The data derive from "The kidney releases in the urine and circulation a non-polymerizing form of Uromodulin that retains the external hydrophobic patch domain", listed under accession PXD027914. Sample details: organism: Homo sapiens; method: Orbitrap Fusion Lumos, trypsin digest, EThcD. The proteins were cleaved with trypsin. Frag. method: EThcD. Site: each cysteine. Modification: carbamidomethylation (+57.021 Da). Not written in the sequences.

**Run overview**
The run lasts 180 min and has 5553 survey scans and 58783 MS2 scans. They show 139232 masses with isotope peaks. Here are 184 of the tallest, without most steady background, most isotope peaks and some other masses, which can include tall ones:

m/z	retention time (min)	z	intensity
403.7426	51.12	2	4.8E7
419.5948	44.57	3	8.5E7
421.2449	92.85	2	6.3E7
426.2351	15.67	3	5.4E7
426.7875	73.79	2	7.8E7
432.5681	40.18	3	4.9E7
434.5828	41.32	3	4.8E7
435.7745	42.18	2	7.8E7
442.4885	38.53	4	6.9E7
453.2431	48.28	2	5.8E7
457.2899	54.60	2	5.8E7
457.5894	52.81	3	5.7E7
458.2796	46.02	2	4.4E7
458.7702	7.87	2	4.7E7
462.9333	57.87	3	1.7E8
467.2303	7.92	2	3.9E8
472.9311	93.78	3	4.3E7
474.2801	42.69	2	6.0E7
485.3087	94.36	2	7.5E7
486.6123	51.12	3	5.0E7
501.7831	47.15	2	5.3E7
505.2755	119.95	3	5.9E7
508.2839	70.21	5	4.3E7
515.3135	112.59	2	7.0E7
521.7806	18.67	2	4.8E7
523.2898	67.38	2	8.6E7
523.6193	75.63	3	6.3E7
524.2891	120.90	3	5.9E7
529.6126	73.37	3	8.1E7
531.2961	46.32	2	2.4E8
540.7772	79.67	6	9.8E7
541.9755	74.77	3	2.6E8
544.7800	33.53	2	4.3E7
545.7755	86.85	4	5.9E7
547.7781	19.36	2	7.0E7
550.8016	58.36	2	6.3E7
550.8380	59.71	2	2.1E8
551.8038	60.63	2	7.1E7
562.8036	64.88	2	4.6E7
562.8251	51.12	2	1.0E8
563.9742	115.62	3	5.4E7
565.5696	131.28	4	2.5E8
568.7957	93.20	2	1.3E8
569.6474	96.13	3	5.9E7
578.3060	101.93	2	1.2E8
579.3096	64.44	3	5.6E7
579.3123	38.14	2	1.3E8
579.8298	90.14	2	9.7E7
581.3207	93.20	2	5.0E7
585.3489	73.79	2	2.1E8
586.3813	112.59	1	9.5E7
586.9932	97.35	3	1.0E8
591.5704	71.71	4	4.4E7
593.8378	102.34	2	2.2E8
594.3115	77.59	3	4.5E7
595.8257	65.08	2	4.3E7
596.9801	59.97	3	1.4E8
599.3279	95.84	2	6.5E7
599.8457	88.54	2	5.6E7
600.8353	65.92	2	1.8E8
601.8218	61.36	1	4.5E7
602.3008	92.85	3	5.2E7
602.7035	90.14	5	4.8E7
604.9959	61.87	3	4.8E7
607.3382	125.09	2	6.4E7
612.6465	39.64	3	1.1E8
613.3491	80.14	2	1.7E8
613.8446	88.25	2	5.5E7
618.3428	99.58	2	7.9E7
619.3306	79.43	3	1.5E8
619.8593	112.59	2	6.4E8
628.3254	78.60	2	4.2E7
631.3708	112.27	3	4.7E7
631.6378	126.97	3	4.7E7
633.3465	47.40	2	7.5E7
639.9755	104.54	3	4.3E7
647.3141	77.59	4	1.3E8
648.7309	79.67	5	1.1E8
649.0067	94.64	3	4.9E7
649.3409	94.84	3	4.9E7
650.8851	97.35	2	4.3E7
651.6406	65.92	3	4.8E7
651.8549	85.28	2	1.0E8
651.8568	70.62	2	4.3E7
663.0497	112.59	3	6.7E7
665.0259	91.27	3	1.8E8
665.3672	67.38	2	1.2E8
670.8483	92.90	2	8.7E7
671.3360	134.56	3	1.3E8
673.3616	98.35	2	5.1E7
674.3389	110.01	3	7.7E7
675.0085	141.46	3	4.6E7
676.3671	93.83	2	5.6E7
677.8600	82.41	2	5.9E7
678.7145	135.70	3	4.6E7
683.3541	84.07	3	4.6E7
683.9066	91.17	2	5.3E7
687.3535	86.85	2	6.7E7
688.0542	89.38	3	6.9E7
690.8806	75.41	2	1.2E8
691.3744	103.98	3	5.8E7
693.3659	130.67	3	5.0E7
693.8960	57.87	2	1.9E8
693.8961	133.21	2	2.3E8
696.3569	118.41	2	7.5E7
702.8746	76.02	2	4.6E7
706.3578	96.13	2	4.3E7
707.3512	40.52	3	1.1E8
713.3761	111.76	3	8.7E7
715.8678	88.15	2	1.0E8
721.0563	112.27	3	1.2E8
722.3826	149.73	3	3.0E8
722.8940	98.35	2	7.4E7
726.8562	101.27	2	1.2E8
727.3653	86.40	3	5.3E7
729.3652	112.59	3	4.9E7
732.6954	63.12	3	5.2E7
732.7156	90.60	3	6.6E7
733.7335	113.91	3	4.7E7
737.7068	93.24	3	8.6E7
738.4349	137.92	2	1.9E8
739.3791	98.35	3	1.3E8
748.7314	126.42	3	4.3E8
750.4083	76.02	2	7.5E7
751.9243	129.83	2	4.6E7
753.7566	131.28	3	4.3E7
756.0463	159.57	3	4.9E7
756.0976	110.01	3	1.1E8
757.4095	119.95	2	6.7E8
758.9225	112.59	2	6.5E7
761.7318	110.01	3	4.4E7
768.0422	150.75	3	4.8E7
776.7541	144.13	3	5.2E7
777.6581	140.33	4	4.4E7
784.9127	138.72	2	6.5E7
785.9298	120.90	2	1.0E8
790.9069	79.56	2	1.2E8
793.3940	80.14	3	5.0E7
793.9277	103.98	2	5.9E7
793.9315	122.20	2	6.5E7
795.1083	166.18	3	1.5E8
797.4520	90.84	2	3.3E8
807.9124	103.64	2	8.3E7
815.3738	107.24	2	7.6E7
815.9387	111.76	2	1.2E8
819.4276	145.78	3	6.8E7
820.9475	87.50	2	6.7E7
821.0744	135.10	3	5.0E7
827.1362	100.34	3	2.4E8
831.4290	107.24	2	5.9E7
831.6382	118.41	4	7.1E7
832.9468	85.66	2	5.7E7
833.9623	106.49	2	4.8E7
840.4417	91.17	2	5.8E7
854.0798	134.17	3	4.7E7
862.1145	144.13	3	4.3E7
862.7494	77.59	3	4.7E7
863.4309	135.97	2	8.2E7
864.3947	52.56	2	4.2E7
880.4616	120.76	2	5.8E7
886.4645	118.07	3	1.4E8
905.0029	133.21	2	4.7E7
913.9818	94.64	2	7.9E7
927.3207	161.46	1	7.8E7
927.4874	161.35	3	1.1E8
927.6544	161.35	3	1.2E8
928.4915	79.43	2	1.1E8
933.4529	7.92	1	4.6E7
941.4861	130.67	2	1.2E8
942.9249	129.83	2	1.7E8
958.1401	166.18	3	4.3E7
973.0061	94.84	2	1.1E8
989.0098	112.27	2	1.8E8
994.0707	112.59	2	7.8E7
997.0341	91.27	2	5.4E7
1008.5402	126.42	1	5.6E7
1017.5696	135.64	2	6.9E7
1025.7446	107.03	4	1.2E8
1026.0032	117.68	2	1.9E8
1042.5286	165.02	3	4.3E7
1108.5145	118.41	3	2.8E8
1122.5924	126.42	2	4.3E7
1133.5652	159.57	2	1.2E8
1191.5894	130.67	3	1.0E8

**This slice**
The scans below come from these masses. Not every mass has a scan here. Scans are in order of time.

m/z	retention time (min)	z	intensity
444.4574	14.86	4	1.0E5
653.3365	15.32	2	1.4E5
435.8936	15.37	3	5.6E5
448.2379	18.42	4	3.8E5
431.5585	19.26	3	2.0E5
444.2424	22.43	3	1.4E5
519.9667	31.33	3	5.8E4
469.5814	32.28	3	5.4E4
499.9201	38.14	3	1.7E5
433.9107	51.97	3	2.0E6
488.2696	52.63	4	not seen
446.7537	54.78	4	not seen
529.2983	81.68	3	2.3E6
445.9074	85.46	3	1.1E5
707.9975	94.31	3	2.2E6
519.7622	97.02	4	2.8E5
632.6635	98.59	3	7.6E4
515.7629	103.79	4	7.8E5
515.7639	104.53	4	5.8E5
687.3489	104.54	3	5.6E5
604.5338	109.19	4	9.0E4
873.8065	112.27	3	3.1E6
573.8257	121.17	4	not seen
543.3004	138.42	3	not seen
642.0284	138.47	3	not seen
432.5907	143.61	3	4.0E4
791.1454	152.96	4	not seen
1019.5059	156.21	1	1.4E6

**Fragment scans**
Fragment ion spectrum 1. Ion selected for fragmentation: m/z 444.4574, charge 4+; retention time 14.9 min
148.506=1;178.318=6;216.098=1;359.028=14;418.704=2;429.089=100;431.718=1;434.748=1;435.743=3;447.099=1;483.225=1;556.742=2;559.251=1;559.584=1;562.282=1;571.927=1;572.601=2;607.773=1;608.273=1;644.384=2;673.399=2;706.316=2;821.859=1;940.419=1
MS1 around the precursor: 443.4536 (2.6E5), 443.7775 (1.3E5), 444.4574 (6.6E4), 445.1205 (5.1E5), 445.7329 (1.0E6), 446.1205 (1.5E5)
Matched peaks: 706.316 is c13++, 418.704 is c8++, 556.742 is c10++, 559.584 is y15+++ iso1, 562.282 is c6, 608.273 is z10++ iso1, 940.419 is z8, 483.225 is c9++, 607.773 is z10++, 559.251 is y15+++
ID: VADSATHHEM[Oxidation]ADLYAK
How sure: very likely, 90%
Other candidates: -

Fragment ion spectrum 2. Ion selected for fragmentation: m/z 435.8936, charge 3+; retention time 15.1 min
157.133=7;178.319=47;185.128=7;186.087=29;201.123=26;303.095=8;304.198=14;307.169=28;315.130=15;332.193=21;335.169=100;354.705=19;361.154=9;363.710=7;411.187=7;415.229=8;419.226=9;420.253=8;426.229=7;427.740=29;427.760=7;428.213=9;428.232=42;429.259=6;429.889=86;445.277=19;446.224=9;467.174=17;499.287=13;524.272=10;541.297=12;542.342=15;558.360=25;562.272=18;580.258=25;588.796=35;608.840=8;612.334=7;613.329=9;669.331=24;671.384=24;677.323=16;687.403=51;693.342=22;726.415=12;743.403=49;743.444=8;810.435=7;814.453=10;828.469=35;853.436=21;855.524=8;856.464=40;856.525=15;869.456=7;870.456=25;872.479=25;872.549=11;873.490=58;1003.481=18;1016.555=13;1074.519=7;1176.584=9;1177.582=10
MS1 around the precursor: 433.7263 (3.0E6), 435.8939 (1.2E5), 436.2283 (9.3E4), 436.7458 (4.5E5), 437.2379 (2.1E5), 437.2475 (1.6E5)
Matched peaks: 429.889 is prec-H2O+++, 588.796 is c10++, 307.169 is b6++, 580.258 is y4, 693.342 is y5, 354.705 is b7-H2O++, 1003.481 is z8, 467.174 is y3, 677.323 is z5, 856.525 is c8, 304.198 is c3, 1016.555 is c9, 726.415 is b7, 1177.582 is c10 iso1, 613.329 is b6, 1176.584 is c10, 446.224 is y7++, 420.253 is b8++, 415.229 is b4, 743.444 is c7, 363.710 is b7++, 1074.519 is z9
ID: KSAQPTLICCK
How sure: near certain, 99%
Other candidates: -
Another precursor seems to contribute: ANELLANK [z=2] - 186.087 is b2, 315.130 is b3, 332.193 is y3, 428.213 is b4, 445.277 is y4, 541.297 is b5, 558.360 is y5, 612.334 is b6, 687.403 is y6

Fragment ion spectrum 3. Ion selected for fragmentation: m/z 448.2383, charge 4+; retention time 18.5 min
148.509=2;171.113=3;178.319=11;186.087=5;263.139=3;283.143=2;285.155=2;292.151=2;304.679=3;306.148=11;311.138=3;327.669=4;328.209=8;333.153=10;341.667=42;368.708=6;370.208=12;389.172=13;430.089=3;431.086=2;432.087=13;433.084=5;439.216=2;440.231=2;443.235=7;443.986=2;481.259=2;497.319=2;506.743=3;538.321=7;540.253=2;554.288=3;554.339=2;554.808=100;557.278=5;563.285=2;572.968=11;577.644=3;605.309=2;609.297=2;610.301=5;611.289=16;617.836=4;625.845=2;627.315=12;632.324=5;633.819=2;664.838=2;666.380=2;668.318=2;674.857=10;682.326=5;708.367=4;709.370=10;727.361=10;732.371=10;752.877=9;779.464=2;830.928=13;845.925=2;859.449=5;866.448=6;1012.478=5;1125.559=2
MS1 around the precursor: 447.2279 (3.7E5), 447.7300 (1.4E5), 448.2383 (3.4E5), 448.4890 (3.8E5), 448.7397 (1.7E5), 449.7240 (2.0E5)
Matched peaks: 554.808 is y10++, 341.667 is b7++, 611.289 is b6, 830.928 is c16++, 627.315 is c12++, 370.208 is y10+++, 572.968 is z16+++, 306.148 is b6++, 674.857 is z13++, 333.153 is b7-NH3++, 732.371 is z14++, 752.877 is c15++, 328.209 is c3, 443.235 is c4, 538.321 is z5, 1012.478 is c10, 682.326 is b7, 557.278 is c5, 186.087 is int NA, 617.836 is z12++, 554.288 is c16+++, 506.743 is c10++, 563.285 is c11++, 554.339 is y5, 443.986 is prec-NH3++++, 779.464 is z7, 625.845 is y12++, 1125.559 is c11, 666.380 is z6, 540.253 is b5, 497.319 is y4
ID: GRPDNAAPTDLQGPPRK
How sure: near certain, 99%
Other candidates: -

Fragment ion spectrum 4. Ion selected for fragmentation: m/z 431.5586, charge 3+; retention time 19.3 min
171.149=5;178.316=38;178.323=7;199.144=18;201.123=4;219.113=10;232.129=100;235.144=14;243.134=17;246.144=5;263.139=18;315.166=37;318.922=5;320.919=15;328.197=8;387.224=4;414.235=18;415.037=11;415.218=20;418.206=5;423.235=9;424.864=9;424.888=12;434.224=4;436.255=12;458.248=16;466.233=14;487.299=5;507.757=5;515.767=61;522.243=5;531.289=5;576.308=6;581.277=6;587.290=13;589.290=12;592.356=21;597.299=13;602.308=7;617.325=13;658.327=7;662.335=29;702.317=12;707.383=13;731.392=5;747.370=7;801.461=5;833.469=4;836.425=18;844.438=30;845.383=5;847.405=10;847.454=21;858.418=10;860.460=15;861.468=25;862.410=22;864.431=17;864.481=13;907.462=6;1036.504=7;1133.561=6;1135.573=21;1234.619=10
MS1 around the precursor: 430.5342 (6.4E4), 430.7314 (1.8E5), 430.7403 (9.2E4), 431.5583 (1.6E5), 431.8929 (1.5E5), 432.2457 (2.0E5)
Matched peaks: 515.767 is y9++, 1135.573 is c10, 592.356 is c5, 836.425 is c7, 263.139 is b2, 458.248 is z4, 466.233 is y8++, 235.144 is a2, 707.383 is c6, 597.299 is y10++, 587.290 is z5, 702.317 is z6, 436.255 is c4, 589.290 is z10++, 858.418 is z7, 1036.504 is c9, 907.462 is c8, 507.757 is z9++
ID: VYVGRDEAEVR
How sure: near certain, 99%
Other candidates: -

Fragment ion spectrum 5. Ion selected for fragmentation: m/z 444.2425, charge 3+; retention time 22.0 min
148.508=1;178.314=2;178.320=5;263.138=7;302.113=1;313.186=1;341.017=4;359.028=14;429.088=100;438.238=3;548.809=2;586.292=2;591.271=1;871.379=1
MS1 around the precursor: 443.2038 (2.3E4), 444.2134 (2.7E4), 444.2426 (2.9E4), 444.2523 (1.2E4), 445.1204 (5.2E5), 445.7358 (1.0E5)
Matched peaks: 438.238 is prec-H2O+++, 548.809 is y9++
ID: SFTQREPLQPK
How sure: toss-up, 60%
Other candidates: -

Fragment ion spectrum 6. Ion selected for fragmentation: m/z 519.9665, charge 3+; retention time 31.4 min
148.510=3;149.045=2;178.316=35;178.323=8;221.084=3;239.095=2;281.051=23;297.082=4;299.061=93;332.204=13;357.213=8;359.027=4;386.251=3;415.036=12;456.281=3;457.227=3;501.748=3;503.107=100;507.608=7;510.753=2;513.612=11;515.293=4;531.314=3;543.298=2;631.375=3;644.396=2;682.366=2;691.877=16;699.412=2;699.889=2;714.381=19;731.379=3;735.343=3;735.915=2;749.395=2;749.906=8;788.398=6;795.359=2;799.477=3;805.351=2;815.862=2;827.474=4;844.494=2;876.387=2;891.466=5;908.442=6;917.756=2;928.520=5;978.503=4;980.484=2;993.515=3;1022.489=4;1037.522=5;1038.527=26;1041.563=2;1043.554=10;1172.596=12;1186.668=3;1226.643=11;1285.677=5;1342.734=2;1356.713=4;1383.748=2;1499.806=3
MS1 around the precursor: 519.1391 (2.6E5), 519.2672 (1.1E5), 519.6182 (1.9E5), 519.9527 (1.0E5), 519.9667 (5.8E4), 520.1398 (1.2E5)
Matched peaks: 928.520 is z9, 799.477 is z8, 631.375 is c6, 1186.668 is y11, 1342.734 is z13, 735.915 is z14++
ID: AKATLEEAGAKVELK
How sure: very likely, 90%
Other candidates: -

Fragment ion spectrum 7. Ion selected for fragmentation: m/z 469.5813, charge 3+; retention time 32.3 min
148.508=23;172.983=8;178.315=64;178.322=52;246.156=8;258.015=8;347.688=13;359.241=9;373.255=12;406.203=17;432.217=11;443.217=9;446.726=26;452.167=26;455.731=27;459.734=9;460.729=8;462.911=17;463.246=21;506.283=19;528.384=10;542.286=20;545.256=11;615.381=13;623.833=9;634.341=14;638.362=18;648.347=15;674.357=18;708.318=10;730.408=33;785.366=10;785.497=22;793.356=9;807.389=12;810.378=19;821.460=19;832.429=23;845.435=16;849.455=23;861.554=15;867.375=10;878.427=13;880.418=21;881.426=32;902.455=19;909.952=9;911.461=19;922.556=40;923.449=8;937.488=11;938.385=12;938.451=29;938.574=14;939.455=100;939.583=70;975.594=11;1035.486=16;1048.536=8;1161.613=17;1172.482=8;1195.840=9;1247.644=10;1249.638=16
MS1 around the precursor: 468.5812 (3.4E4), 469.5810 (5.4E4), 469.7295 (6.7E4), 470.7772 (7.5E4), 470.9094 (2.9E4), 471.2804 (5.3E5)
Matched peaks: 730.408 is c6, 506.283 is z4, 902.455 is c8, 845.435 is c7, 1249.638 is c11, 1035.486 is z9, 615.381 is c5, 373.255 is c3, 793.356 is z7, 359.241 is y3, 443.217 is b8++, 246.156 is y2
ID: VKQLEDDGYIAR
How sure: very likely, 90%
Other candidates: -

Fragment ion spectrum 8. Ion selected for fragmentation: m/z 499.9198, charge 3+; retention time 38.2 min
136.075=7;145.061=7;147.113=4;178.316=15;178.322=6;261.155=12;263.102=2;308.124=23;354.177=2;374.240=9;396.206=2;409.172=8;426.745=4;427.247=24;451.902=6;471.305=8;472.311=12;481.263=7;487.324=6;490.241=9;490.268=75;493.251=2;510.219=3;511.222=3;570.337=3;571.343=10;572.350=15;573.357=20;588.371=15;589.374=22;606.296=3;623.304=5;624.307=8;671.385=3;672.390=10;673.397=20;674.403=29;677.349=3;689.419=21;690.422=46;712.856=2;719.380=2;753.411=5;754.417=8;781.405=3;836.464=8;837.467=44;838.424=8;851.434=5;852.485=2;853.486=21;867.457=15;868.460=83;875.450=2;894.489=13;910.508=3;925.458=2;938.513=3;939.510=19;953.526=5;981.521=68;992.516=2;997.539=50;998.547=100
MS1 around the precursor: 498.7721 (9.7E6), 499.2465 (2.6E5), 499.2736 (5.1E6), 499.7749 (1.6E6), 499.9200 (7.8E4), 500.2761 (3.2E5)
Matched peaks: 624.307 is c6, 145.061 is b2, 136.075 is Imm-Y, 451.902 is y12+++, 677.349 is y12++, 992.516 is c10, 875.450 is z8, 396.206 is b8++, 712.856 is z13++, 354.177 is y6++
ID: GSPVEHLAPSYQGR
How sure: very likely, 90%
Other candidates: -
Another precursor seems to contribute: SGYTTIINK [z=2] - 147.113 is y1, 261.155 is y2, 308.124 is b3, 374.240 is y3, 409.172 is b4, 487.324 is y4, 510.219 is b5, 588.371 is y5, 623.304 is b6, 689.419 is y6, 852.485 is y7

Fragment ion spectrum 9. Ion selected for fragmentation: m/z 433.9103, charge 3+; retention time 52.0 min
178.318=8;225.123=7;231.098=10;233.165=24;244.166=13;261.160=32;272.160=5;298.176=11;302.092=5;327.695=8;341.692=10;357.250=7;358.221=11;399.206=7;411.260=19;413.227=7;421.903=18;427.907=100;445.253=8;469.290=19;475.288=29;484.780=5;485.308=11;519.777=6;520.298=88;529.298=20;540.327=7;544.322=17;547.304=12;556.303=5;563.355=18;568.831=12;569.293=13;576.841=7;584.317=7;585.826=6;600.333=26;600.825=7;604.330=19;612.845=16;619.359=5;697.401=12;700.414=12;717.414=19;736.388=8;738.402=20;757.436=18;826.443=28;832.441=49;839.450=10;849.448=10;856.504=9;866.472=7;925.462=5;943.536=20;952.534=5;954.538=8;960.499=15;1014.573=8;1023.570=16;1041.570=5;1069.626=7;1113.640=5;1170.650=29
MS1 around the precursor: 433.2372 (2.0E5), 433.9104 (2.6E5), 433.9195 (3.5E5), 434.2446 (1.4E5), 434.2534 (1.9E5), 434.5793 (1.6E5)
Matched peaks: 427.907 is prec-H2O+++, 832.441 is c7, 475.288 is c4, 826.443 is z7, 600.333 is y5, 529.298 is y9++, 604.330 is c5, 717.414 is c6, 469.290 is z4, 960.499 is c8, 244.166 is y2, 569.293 is b5-H2O, 697.401 is z6, 485.308 is y4, 341.692 is b6-H2O++, 954.538 is z8, 584.317 is z5, 576.841 is y10-H2O++, 399.206 is b7-H2O++, 357.250 is y3, 225.123 is b2-H2O, 585.826 is c10++, 519.777 is b9-H2O++, 925.462 is b8-H2O, 1041.570 is z9
ID: ELSKELDQLPK
How sure: near certain, 99%
Other candidates: -

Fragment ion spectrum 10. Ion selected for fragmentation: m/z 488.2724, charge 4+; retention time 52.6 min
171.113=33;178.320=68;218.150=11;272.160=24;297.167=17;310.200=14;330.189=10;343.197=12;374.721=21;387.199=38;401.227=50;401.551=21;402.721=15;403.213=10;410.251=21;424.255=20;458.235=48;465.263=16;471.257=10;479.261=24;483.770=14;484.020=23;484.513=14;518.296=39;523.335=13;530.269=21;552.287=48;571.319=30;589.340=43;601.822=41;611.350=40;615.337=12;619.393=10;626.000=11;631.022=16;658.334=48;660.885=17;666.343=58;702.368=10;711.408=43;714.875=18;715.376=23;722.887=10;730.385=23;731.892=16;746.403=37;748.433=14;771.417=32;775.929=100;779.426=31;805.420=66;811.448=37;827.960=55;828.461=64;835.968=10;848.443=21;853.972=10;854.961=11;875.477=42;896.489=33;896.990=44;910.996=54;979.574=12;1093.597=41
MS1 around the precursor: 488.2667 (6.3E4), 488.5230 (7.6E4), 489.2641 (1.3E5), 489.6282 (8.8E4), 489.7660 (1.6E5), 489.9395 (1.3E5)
Matched peaks: 775.929 is c14++, 828.461 is z15++ iso1, 666.343 is y12++, 827.960 is z15++, 910.996 is c17++, 401.227 is z4, 552.287 is y10++, 658.334 is z12++, 896.990 is z16++ iso1, 711.408 is c13++, 875.477 is c16++, 601.822 is y11++, 1093.597 is c10, 611.350 is c11++, 811.448 is c15++, 746.403 is y7, 896.489 is z16++, 771.417 is z14++, 779.426 is y14++, 484.020 is prec-NH3++++, 715.376 is z13++ iso1, 730.385 is z7, 374.721 is b7++, 530.269 is z5, 401.551 is y11+++, 410.251 is c4, 424.255 is b8++, 714.875 is z13++, 297.167 is c3, 660.885 is c12++, 483.770 is prec-H2O++++, 748.433 is b7, 310.200 is b6++, 523.335 is c5, 343.197 is int DKV, 218.150 is y2, 619.393 is b6, 835.968 is y15++, 330.189 is z3, 722.887 is y13++
ID: AAHILIEVNDKVTEAQAK
How sure: near certain, 99%
Other candidates: -

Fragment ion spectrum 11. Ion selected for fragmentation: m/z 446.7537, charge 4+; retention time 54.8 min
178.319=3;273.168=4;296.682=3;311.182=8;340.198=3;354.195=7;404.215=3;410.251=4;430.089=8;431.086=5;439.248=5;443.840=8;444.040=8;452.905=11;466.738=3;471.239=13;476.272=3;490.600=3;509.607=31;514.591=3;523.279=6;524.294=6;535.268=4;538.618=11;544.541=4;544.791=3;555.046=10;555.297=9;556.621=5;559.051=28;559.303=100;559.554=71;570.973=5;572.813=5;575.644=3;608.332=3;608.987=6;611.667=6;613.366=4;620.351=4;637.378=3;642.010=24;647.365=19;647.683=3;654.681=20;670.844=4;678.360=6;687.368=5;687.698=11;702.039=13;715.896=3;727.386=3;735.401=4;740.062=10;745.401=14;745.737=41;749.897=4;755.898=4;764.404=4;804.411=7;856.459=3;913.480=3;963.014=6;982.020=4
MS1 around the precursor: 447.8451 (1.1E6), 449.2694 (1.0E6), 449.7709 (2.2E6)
Matched peaks: 523.279 is y9++, 572.813 is y10++, 613.366 is c11++, 735.401 is c13++, 749.897 is z14++, 466.738 is y8++, 608.332 is y11++
ID: LRGEIAVLDIQDEKGK
How sure: very likely, 90%
Other candidates: -

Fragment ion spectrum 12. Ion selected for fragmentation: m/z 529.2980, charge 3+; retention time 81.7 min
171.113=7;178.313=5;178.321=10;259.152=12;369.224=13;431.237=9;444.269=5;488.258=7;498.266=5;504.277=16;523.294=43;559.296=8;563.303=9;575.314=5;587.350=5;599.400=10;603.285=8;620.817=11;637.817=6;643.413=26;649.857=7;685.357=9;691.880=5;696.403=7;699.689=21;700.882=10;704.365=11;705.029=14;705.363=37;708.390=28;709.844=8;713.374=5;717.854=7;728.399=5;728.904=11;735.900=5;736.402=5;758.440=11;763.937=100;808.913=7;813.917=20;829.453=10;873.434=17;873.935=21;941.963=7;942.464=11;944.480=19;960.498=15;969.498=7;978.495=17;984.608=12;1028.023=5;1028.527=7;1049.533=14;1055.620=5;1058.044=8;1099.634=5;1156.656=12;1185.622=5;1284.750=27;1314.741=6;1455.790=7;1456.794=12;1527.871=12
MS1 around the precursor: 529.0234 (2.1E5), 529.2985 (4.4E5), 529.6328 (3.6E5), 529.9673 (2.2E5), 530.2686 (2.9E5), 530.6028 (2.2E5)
Matched peaks: 523.294 is prec-H2O+++, 708.390 is y13++, 1284.750 is c12, 643.413 is c6, 944.480 is z9, 504.277 is y5, 960.498 is y9, 984.608 is c9, 1156.656 is c11, 1456.794 is c14, 758.440 is c7, 728.904 is c14++, 829.453 is z8, 431.237 is z4, 603.285 is z6, 171.113 is b2, 649.857 is z12++, 1455.790 is c14-H, 488.258 is z5, 736.402 is z14++ iso1, 735.900 is z14++, 1099.634 is c10, 1185.622 is z11, 691.880 is b13++
ID: VATIQIDLLDGKDGK
How sure: toss-up, 50%
Other candidates: VATLQIDLLDGKDGK (toss-up, 50%)

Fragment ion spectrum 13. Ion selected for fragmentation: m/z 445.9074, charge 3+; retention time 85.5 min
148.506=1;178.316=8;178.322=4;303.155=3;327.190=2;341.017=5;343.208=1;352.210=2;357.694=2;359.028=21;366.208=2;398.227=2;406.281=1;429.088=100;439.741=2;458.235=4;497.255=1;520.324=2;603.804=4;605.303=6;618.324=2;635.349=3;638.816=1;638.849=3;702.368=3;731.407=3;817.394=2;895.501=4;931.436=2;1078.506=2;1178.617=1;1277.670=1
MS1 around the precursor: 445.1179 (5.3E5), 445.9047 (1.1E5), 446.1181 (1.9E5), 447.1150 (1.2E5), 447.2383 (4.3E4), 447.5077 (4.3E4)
Matched peaks: 605.303 is y5, 458.235 is y4, 603.804 is z10++, 895.501 is c7, 303.155 is y5++, 702.368 is z6, 731.407 is b6, 635.349 is c5, 366.208 is b6++, 327.190 is z3, 357.694 is b6-NH3++, 931.436 is z8, 520.324 is c4, 618.324 is b5, 1078.506 is z9, 439.741 is b7++, 817.394 is z7, 406.281 is c3, 1178.617 is c10, 343.208 is y3, 497.255 is b8++
ID: LKFNDLFDAPR
How sure: near certain, 99%
Other candidates: -

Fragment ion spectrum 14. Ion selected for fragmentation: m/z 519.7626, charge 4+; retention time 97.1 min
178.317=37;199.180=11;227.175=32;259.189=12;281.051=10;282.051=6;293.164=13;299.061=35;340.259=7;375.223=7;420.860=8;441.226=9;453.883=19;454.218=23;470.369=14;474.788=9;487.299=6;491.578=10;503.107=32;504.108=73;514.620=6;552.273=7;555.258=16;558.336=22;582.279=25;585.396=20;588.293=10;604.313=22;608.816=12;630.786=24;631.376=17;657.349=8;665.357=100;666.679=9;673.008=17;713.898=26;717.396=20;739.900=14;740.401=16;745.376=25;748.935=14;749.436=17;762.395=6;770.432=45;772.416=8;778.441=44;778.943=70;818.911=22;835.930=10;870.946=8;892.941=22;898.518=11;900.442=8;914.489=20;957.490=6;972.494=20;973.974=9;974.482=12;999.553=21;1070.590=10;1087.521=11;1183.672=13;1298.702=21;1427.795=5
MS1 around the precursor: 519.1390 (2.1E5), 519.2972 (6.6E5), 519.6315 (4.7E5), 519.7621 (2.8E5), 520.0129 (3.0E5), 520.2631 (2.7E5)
Matched peaks: 582.279 is c10++, 745.376 is c13++, 630.786 is b11++, 454.218 is b12+++ iso1, 892.941 is z15++, 604.313 is y4, 818.911 is c14++, 717.396 is y5, 914.489 is z7, 453.883 is b12+++, 555.258 is c4, 293.164 is c2, 974.482 is c16++ iso1, 588.293 is z4, 491.578 is b13+++, 973.974 is c16++, 441.226 is z3, 420.860 is b11+++, 900.442 is c15++
ID: M[Oxidation]KDFDPKNPGNVLFYFK
How sure: near certain, 99%
Other candidates: -

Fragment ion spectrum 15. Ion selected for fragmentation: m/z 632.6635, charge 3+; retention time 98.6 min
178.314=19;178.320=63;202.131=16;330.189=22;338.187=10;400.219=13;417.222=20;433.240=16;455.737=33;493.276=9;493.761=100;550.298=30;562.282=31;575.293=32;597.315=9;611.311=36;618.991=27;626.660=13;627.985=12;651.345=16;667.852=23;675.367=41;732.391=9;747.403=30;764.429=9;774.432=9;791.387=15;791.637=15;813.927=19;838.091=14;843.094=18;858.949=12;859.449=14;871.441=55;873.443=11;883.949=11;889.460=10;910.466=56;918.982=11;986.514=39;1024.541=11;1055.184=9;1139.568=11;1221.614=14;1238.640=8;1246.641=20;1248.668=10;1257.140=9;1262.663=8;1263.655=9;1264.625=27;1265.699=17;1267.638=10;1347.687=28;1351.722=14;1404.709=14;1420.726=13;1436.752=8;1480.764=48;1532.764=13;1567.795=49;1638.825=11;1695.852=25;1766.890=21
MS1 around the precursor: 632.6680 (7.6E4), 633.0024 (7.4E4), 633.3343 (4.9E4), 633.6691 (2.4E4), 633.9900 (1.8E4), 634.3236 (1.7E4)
Matched peaks: 493.761 is y10++, 910.466 is b8, 1567.795 is c14, 1480.764 is c13, 675.367 is y7, 986.514 is y10, 575.293 is y11++, 562.282 is y6, 550.298 is c5, 747.403 is b7, 1347.687 is z13, 1695.852 is c16, 330.189 is z4, 1766.890 is c17, 1246.641 is z12, 417.222 is z5, 433.240 is y5, 651.345 is c6, 202.131 is z2, 859.449 is z17++ iso1, 1404.709 is z14, 1351.722 is c12, 1221.614 is b11, 626.660 is prec-H2O+++, 400.219 is int QGTI, 1532.764 is z15, 1420.726 is y14, 858.949 is z17++, 873.443 is z9, 1638.825 is c15, 1024.541 is c9, 1139.568 is c10, 338.187 is y7++, 889.460 is y9, 493.276 is c4, 774.432 is y8, 764.429 is c7, 1262.663 is y12, 1238.640 is c11
ID: YLAQGTIYPDVIESAGAK
How sure: near certain, 99%
Other candidates: -

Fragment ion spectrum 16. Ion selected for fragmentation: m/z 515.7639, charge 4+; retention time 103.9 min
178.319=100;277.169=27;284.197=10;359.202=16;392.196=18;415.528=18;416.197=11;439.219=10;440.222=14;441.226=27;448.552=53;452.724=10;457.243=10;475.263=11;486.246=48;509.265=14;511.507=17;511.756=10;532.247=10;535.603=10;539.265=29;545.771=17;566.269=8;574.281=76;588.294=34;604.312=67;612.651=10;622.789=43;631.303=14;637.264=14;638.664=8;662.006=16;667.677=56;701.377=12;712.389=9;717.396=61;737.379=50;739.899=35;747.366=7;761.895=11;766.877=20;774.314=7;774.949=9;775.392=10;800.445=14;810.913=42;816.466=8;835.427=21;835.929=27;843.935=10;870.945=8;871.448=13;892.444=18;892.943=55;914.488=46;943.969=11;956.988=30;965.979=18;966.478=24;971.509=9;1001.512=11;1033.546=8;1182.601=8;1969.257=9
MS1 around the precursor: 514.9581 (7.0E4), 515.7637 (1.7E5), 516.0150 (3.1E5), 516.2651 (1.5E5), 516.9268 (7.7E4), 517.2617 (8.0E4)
Against scan 14, this peptide measures about 15.99 Da lighter. Recurring here: that scan's y4, y5, z3, z4, z7 and z15++. Moved by the same mass, divided by the ion's charge: scan 14's b11++ to 622.789, b11+++ to 415.528, b12+++ to 448.552, b13+++ to 486.246, c2 to 277.169.
Matched peaks: 574.281 is c10++, 604.312 is y4, 717.396 is y5, 892.943 is z15++, 448.552 is b12+++, 737.379 is c13++, 486.246 is b13+++, 914.488 is z7, 622.789 is b11++, 810.913 is c14++, 588.294 is z4, 956.988 is z16++, 539.265 is c4, 277.169 is c2, 441.226 is z3, 835.929 is z14++ iso1, 966.478 is c16++ iso1, 835.427 is z14++, 892.444 is c15++, 965.979 is c16++, 392.196 is c3, 415.528 is b11+++, 545.771 is c9++, 511.507 is prec-NH3++++, 359.202 is y5++, 440.222 is c7++, 637.264 is b5, 800.445 is z6, 631.303 is c11++, 701.377 is z5, 761.895 is z13++, 475.263 is y12+++, 457.243 is y3, 511.756 is prec-NH3++++ iso1, 712.389 is y12++, 971.509 is z8, 1182.601 is z10, 816.466 is y6
ID: MKDFDPKNPGNVLFYFK
How sure: near certain, 99%
Other candidates: -

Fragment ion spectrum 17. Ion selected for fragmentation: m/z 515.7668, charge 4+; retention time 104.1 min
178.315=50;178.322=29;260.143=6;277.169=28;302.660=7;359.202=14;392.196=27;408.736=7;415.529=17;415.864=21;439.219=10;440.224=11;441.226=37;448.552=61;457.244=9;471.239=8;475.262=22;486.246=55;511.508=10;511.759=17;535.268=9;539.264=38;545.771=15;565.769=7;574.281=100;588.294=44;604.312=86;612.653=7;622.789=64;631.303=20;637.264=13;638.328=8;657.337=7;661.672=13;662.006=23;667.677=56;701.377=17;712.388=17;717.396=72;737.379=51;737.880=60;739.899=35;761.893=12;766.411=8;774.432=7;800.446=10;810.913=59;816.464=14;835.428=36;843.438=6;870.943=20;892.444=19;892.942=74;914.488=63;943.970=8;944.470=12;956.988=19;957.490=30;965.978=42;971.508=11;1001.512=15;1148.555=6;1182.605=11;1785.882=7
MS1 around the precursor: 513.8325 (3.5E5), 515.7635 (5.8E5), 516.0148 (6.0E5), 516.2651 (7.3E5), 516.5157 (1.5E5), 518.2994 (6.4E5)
The same precursor as scan 16 and at about the same time. Shared peaks include that scan's z6, z7, z8, z10, z13++, z14++, z15++ and z16++.
Matched peaks: 574.281 is c10++, 604.312 is y4, 892.942 is z15++, 717.396 is y5, 622.789 is b11++, 914.488 is z7, 448.552 is b12+++, 737.880 is c13++ iso1, 810.913 is c14++, 486.246 is b13+++, 737.379 is c13++, 588.294 is z4, 965.978 is c16++, 539.264 is c4, 441.226 is z3, 835.428 is z14++, 957.490 is z16++ iso1, 277.169 is c2, 392.196 is c3, 475.262 is y12+++, 415.864 is b11+++ iso1, 631.303 is c11++, 892.444 is c15++, 956.988 is z16++, 701.377 is z5, 511.759 is prec-NH3++++ iso1, 712.388 is y12++, 415.529 is b11+++, 545.771 is c9++, 816.464 is y6, 359.202 is y5++, 637.264 is b5, 761.893 is z13++, 440.224 is c7++, 971.508 is z8, 1182.605 is z10, 511.508 is prec-NH3++++, 800.446 is z6, 535.268 is b14+++, 457.244 is y3, 638.328 is z16+++, 565.769 is b10++, 408.736 is y6++, 302.660 is y4++, 1785.882 is z15+H, 843.438 is y14++, 260.143 is b2
ID: MKDFDPKNPGNVLFYFK
How sure: very likely, 90%
Other candidates: -

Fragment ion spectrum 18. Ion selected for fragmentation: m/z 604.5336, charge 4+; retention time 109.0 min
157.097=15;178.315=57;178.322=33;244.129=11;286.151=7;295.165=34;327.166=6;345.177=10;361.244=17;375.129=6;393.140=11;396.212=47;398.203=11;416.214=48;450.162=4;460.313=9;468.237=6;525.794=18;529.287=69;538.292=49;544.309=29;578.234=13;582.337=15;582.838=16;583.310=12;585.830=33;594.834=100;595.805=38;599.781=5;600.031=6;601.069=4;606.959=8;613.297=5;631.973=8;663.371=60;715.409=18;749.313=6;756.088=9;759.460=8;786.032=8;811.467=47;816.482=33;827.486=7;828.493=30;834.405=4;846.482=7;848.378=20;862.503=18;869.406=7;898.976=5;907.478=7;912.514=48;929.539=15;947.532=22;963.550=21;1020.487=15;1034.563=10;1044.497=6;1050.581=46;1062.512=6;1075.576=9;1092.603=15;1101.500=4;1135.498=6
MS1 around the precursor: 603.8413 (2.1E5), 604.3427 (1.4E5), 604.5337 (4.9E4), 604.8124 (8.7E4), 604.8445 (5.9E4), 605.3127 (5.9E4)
Matched peaks: -
ID: unidentified

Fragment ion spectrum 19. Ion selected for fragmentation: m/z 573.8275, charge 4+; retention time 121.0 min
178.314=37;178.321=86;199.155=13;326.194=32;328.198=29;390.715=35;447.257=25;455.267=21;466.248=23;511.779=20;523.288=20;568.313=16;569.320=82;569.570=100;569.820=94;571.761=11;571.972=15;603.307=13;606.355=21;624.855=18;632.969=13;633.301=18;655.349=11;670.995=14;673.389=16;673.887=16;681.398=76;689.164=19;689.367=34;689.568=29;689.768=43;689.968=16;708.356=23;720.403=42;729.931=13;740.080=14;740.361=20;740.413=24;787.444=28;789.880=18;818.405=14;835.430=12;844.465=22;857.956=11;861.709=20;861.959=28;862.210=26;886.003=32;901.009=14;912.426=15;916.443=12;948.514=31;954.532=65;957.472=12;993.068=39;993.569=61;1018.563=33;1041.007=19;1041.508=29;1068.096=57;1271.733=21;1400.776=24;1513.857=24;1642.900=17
Matched peaks: 569.570 is prec-NH3++++, 569.820 is prec-NH3++++ iso1, 569.320 is prec-H2O++++, 681.398 is y11++, 954.532 is c16++, 993.569 is z17++ iso1, 1068.096 is c18++, 720.403 is c6, 993.068 is z17++, 390.715 is z6++, 1018.563 is c17++, 326.194 is z5++, 886.003 is c15++, 948.514 is c8, 787.444 is z13++, 447.257 is z7++, 1400.776 is c12, 1513.857 is c13, 844.465 is z14++, 1271.733 is c11, 455.267 is y7++, 606.355 is c5, 511.779 is z8++, 523.288 is z4, 624.855 is y10++, 1642.900 is c14, 568.313 is y9++, 673.887 is z11++ iso1, 673.389 is z11++, 901.009 is z15++, 818.405 is b7, 729.931 is z12++, 835.430 is c7
ID: QYAILNDILLPELEKHQVR
How sure: very likely, 90%
Other candidates: -

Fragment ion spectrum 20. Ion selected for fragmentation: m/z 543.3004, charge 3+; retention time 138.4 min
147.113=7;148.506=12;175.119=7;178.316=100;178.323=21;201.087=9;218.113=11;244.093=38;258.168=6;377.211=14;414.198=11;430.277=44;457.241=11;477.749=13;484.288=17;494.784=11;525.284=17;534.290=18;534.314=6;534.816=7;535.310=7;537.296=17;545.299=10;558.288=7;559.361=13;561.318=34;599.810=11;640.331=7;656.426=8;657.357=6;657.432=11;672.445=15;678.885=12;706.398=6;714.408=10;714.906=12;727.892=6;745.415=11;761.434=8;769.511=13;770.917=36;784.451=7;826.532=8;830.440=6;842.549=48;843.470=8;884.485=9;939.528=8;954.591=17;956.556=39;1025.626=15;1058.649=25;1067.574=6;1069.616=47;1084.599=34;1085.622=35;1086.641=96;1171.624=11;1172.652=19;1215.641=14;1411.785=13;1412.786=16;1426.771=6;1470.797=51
Matched peaks: 1470.797 is c15, 1069.616 is y10-H2O, 430.277 is y4, 770.917 is z15++, 561.318 is y5, 1084.599 is c11, 1172.652 is z11, 537.296 is prec-H2O+++, 1412.786 is z14+H, 1215.641 is c12, 1411.785 is z14, 678.885 is y13++, 714.906 is y14++ iso1, 218.113 is c2, 745.415 is z7, 494.784 is y9++, 457.241 is c5, 545.299 is z5, 714.408 is y14++, 884.485 is c9, 201.087 is b2, 761.434 is y7, 535.310 is y10-H2O++, 640.331 is b7, 558.288 is c6, 175.119 is y1, 258.168 is z2, 706.398 is z14++, 1067.574 is b11, 657.357 is c7
ID: AEAPATVLNSLMGVVR
How sure: near certain, 99%
Other candidates: -

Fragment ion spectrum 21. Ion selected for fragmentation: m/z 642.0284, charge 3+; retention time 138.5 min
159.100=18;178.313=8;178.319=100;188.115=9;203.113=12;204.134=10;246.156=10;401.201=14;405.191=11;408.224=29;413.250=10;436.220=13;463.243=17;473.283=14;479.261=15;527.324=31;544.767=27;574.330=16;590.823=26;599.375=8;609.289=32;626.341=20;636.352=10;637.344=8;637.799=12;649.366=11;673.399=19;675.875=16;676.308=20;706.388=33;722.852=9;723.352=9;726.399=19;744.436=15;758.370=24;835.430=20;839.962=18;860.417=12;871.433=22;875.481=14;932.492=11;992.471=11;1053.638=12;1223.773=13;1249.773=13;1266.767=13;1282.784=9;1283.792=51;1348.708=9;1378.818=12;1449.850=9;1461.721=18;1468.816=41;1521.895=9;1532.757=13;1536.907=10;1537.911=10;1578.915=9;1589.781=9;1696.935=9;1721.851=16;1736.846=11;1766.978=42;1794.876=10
Matched peaks: 1766.978 is c18, 1468.816 is c15, 527.324 is y10++, 871.433 is b9, 676.308 is c7, 673.399 is y6, 159.100 is z1, 574.330 is y5, 744.436 is y7, 473.283 is y4, 1249.773 is z12, 1053.638 is y10, 1378.818 is z13, 405.191 is c4, 1537.911 is y15 iso1, 636.352 is prec-NH3+++, 413.250 is y8-H2O++, 1536.907 is y15, 246.156 is y2, 1521.895 is z15+H, 1578.915 is z16+H, 1449.850 is z14
ID: VACGAAEVIPLVAVTNLAR
How sure: near certain, 99%
Other candidates: -
Another precursor seems to contribute: NAELM[Oxidation]SLAEIEGGIAGFGK [z=3] - 204.134 is y2, 408.224 is y4, 479.261 is y5, 649.366 is y7, 706.388 is y8, 835.430 is y9, 1348.708 is y14

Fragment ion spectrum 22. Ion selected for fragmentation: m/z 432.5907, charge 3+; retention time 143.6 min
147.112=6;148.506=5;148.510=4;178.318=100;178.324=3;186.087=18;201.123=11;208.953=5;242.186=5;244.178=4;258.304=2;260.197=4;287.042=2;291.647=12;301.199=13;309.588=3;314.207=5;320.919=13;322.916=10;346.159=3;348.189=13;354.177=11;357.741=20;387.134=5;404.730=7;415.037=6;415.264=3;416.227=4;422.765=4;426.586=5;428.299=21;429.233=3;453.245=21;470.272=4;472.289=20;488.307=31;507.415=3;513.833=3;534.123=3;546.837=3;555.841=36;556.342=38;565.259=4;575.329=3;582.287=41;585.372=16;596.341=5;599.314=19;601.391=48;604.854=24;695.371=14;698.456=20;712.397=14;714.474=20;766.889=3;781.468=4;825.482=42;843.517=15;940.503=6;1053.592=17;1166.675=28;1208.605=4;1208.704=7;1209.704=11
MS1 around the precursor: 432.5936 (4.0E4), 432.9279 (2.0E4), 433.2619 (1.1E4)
Matched peaks: 601.391 is y5, 825.482 is c8, 582.287 is b6, 556.342 is y10++ iso1, 555.841 is y10++, 488.307 is y4, 1166.675 is c11, 604.854 is z11++, 453.245 is b5, 714.474 is y6, 698.456 is z6, 472.289 is z4, 357.741 is y6++, 599.314 is c6, 186.087 is b2, 1053.592 is c10, 585.372 is z5, 843.517 is y7, 712.397 is c7, 695.371 is b7, 301.199 is y5++, 1209.704 is z11+H, 354.177 is b4, 1208.704 is z11, 940.503 is c9, 147.112 is y1, 426.586 is prec-H2O+++, 242.186 is y2-H2O, 260.197 is y2, 470.272 is c5, 565.259 is b6-NH3, 244.178 is z2, 546.837 is y10-H2O++
ID: ANPAVEIIDLLK
How sure: near certain, 99%
Other candidates: -

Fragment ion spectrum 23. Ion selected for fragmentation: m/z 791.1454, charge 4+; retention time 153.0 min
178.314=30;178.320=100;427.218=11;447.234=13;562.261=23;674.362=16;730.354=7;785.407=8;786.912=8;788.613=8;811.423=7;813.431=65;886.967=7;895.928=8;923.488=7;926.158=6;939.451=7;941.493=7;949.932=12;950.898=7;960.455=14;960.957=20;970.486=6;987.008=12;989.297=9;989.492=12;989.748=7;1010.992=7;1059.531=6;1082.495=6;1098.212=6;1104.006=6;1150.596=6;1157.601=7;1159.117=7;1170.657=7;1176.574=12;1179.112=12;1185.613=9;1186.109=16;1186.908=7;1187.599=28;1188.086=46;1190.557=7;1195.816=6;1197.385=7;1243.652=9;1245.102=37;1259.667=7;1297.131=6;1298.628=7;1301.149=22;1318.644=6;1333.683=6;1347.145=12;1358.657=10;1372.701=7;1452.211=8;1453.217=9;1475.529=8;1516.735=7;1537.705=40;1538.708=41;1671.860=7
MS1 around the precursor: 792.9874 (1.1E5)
Matched peaks: 813.431 is z14++, 1538.708 is c14 iso1, 1537.705 is c14, 1245.102 is c22++, 562.261 is c5, 1301.149 is z23++, 960.957 is c17++ iso1, 674.362 is z6, 960.455 is c17++, 447.234 is c4, 1347.145 is c24++, 1176.574 is c21++, 987.008 is z17++, 1358.657 is z24++, 1243.652 is z11, 895.928 is c16++, 1452.211 is c26++, 1372.701 is z12, 1259.667 is y11, 886.967 is z15++, 811.423 is z7, 1190.557 is c11, 1516.735 is c27++, 1059.531 is c19++, 1318.644 is c23++
ID: APFNDAACQVVEAFRPEVVSFHFGLPEK
How sure: near certain, 99%
Other candidates: -

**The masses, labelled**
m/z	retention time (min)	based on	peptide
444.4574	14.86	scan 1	VADSATHHEM[Oxidation]ADLYAK
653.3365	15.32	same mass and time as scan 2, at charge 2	KSAQPTLICCK
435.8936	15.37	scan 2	KSAQPTLICCK
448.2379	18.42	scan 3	GRPDNAAPTDLQGPPRK
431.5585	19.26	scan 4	VYVGRDEAEVR
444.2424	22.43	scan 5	SFTQREPLQPK (uncertain)
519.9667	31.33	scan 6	AKATLEEAGAKVELK
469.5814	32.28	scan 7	VKQLEDDGYIAR
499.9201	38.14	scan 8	GSPVEHLAPSYQGR
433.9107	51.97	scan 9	ELSKELDQLPK
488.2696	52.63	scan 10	AAHILIEVNDKVTEAQAK
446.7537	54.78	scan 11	LRGEIAVLDIQDEKGK
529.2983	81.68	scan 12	VATIQIDLLDGKDGK (I or L uncertain)
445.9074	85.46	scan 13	LKFNDLFDAPR
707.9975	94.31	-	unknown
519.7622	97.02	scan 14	M[Oxidation]KDFDPKNPGNVLFYFK
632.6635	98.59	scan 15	YLAQGTIYPDVIESAGAK
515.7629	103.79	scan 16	MKDFDPKNPGNVLFYFK
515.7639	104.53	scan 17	MKDFDPKNPGNVLFYFK
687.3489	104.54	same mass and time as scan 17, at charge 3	MKDFDPKNPGNVLFYFK
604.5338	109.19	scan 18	unknown
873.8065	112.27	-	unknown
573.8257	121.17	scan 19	QYAILNDILLPELEKHQVR
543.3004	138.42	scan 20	AEAPATVLNSLMGVVR
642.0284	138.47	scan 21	VACGAAEVIPLVAVTNLAR
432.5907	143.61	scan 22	ANPAVEIIDLLK
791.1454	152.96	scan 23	APFNDAACQVVEAFRPEVVSFHFGLPEK
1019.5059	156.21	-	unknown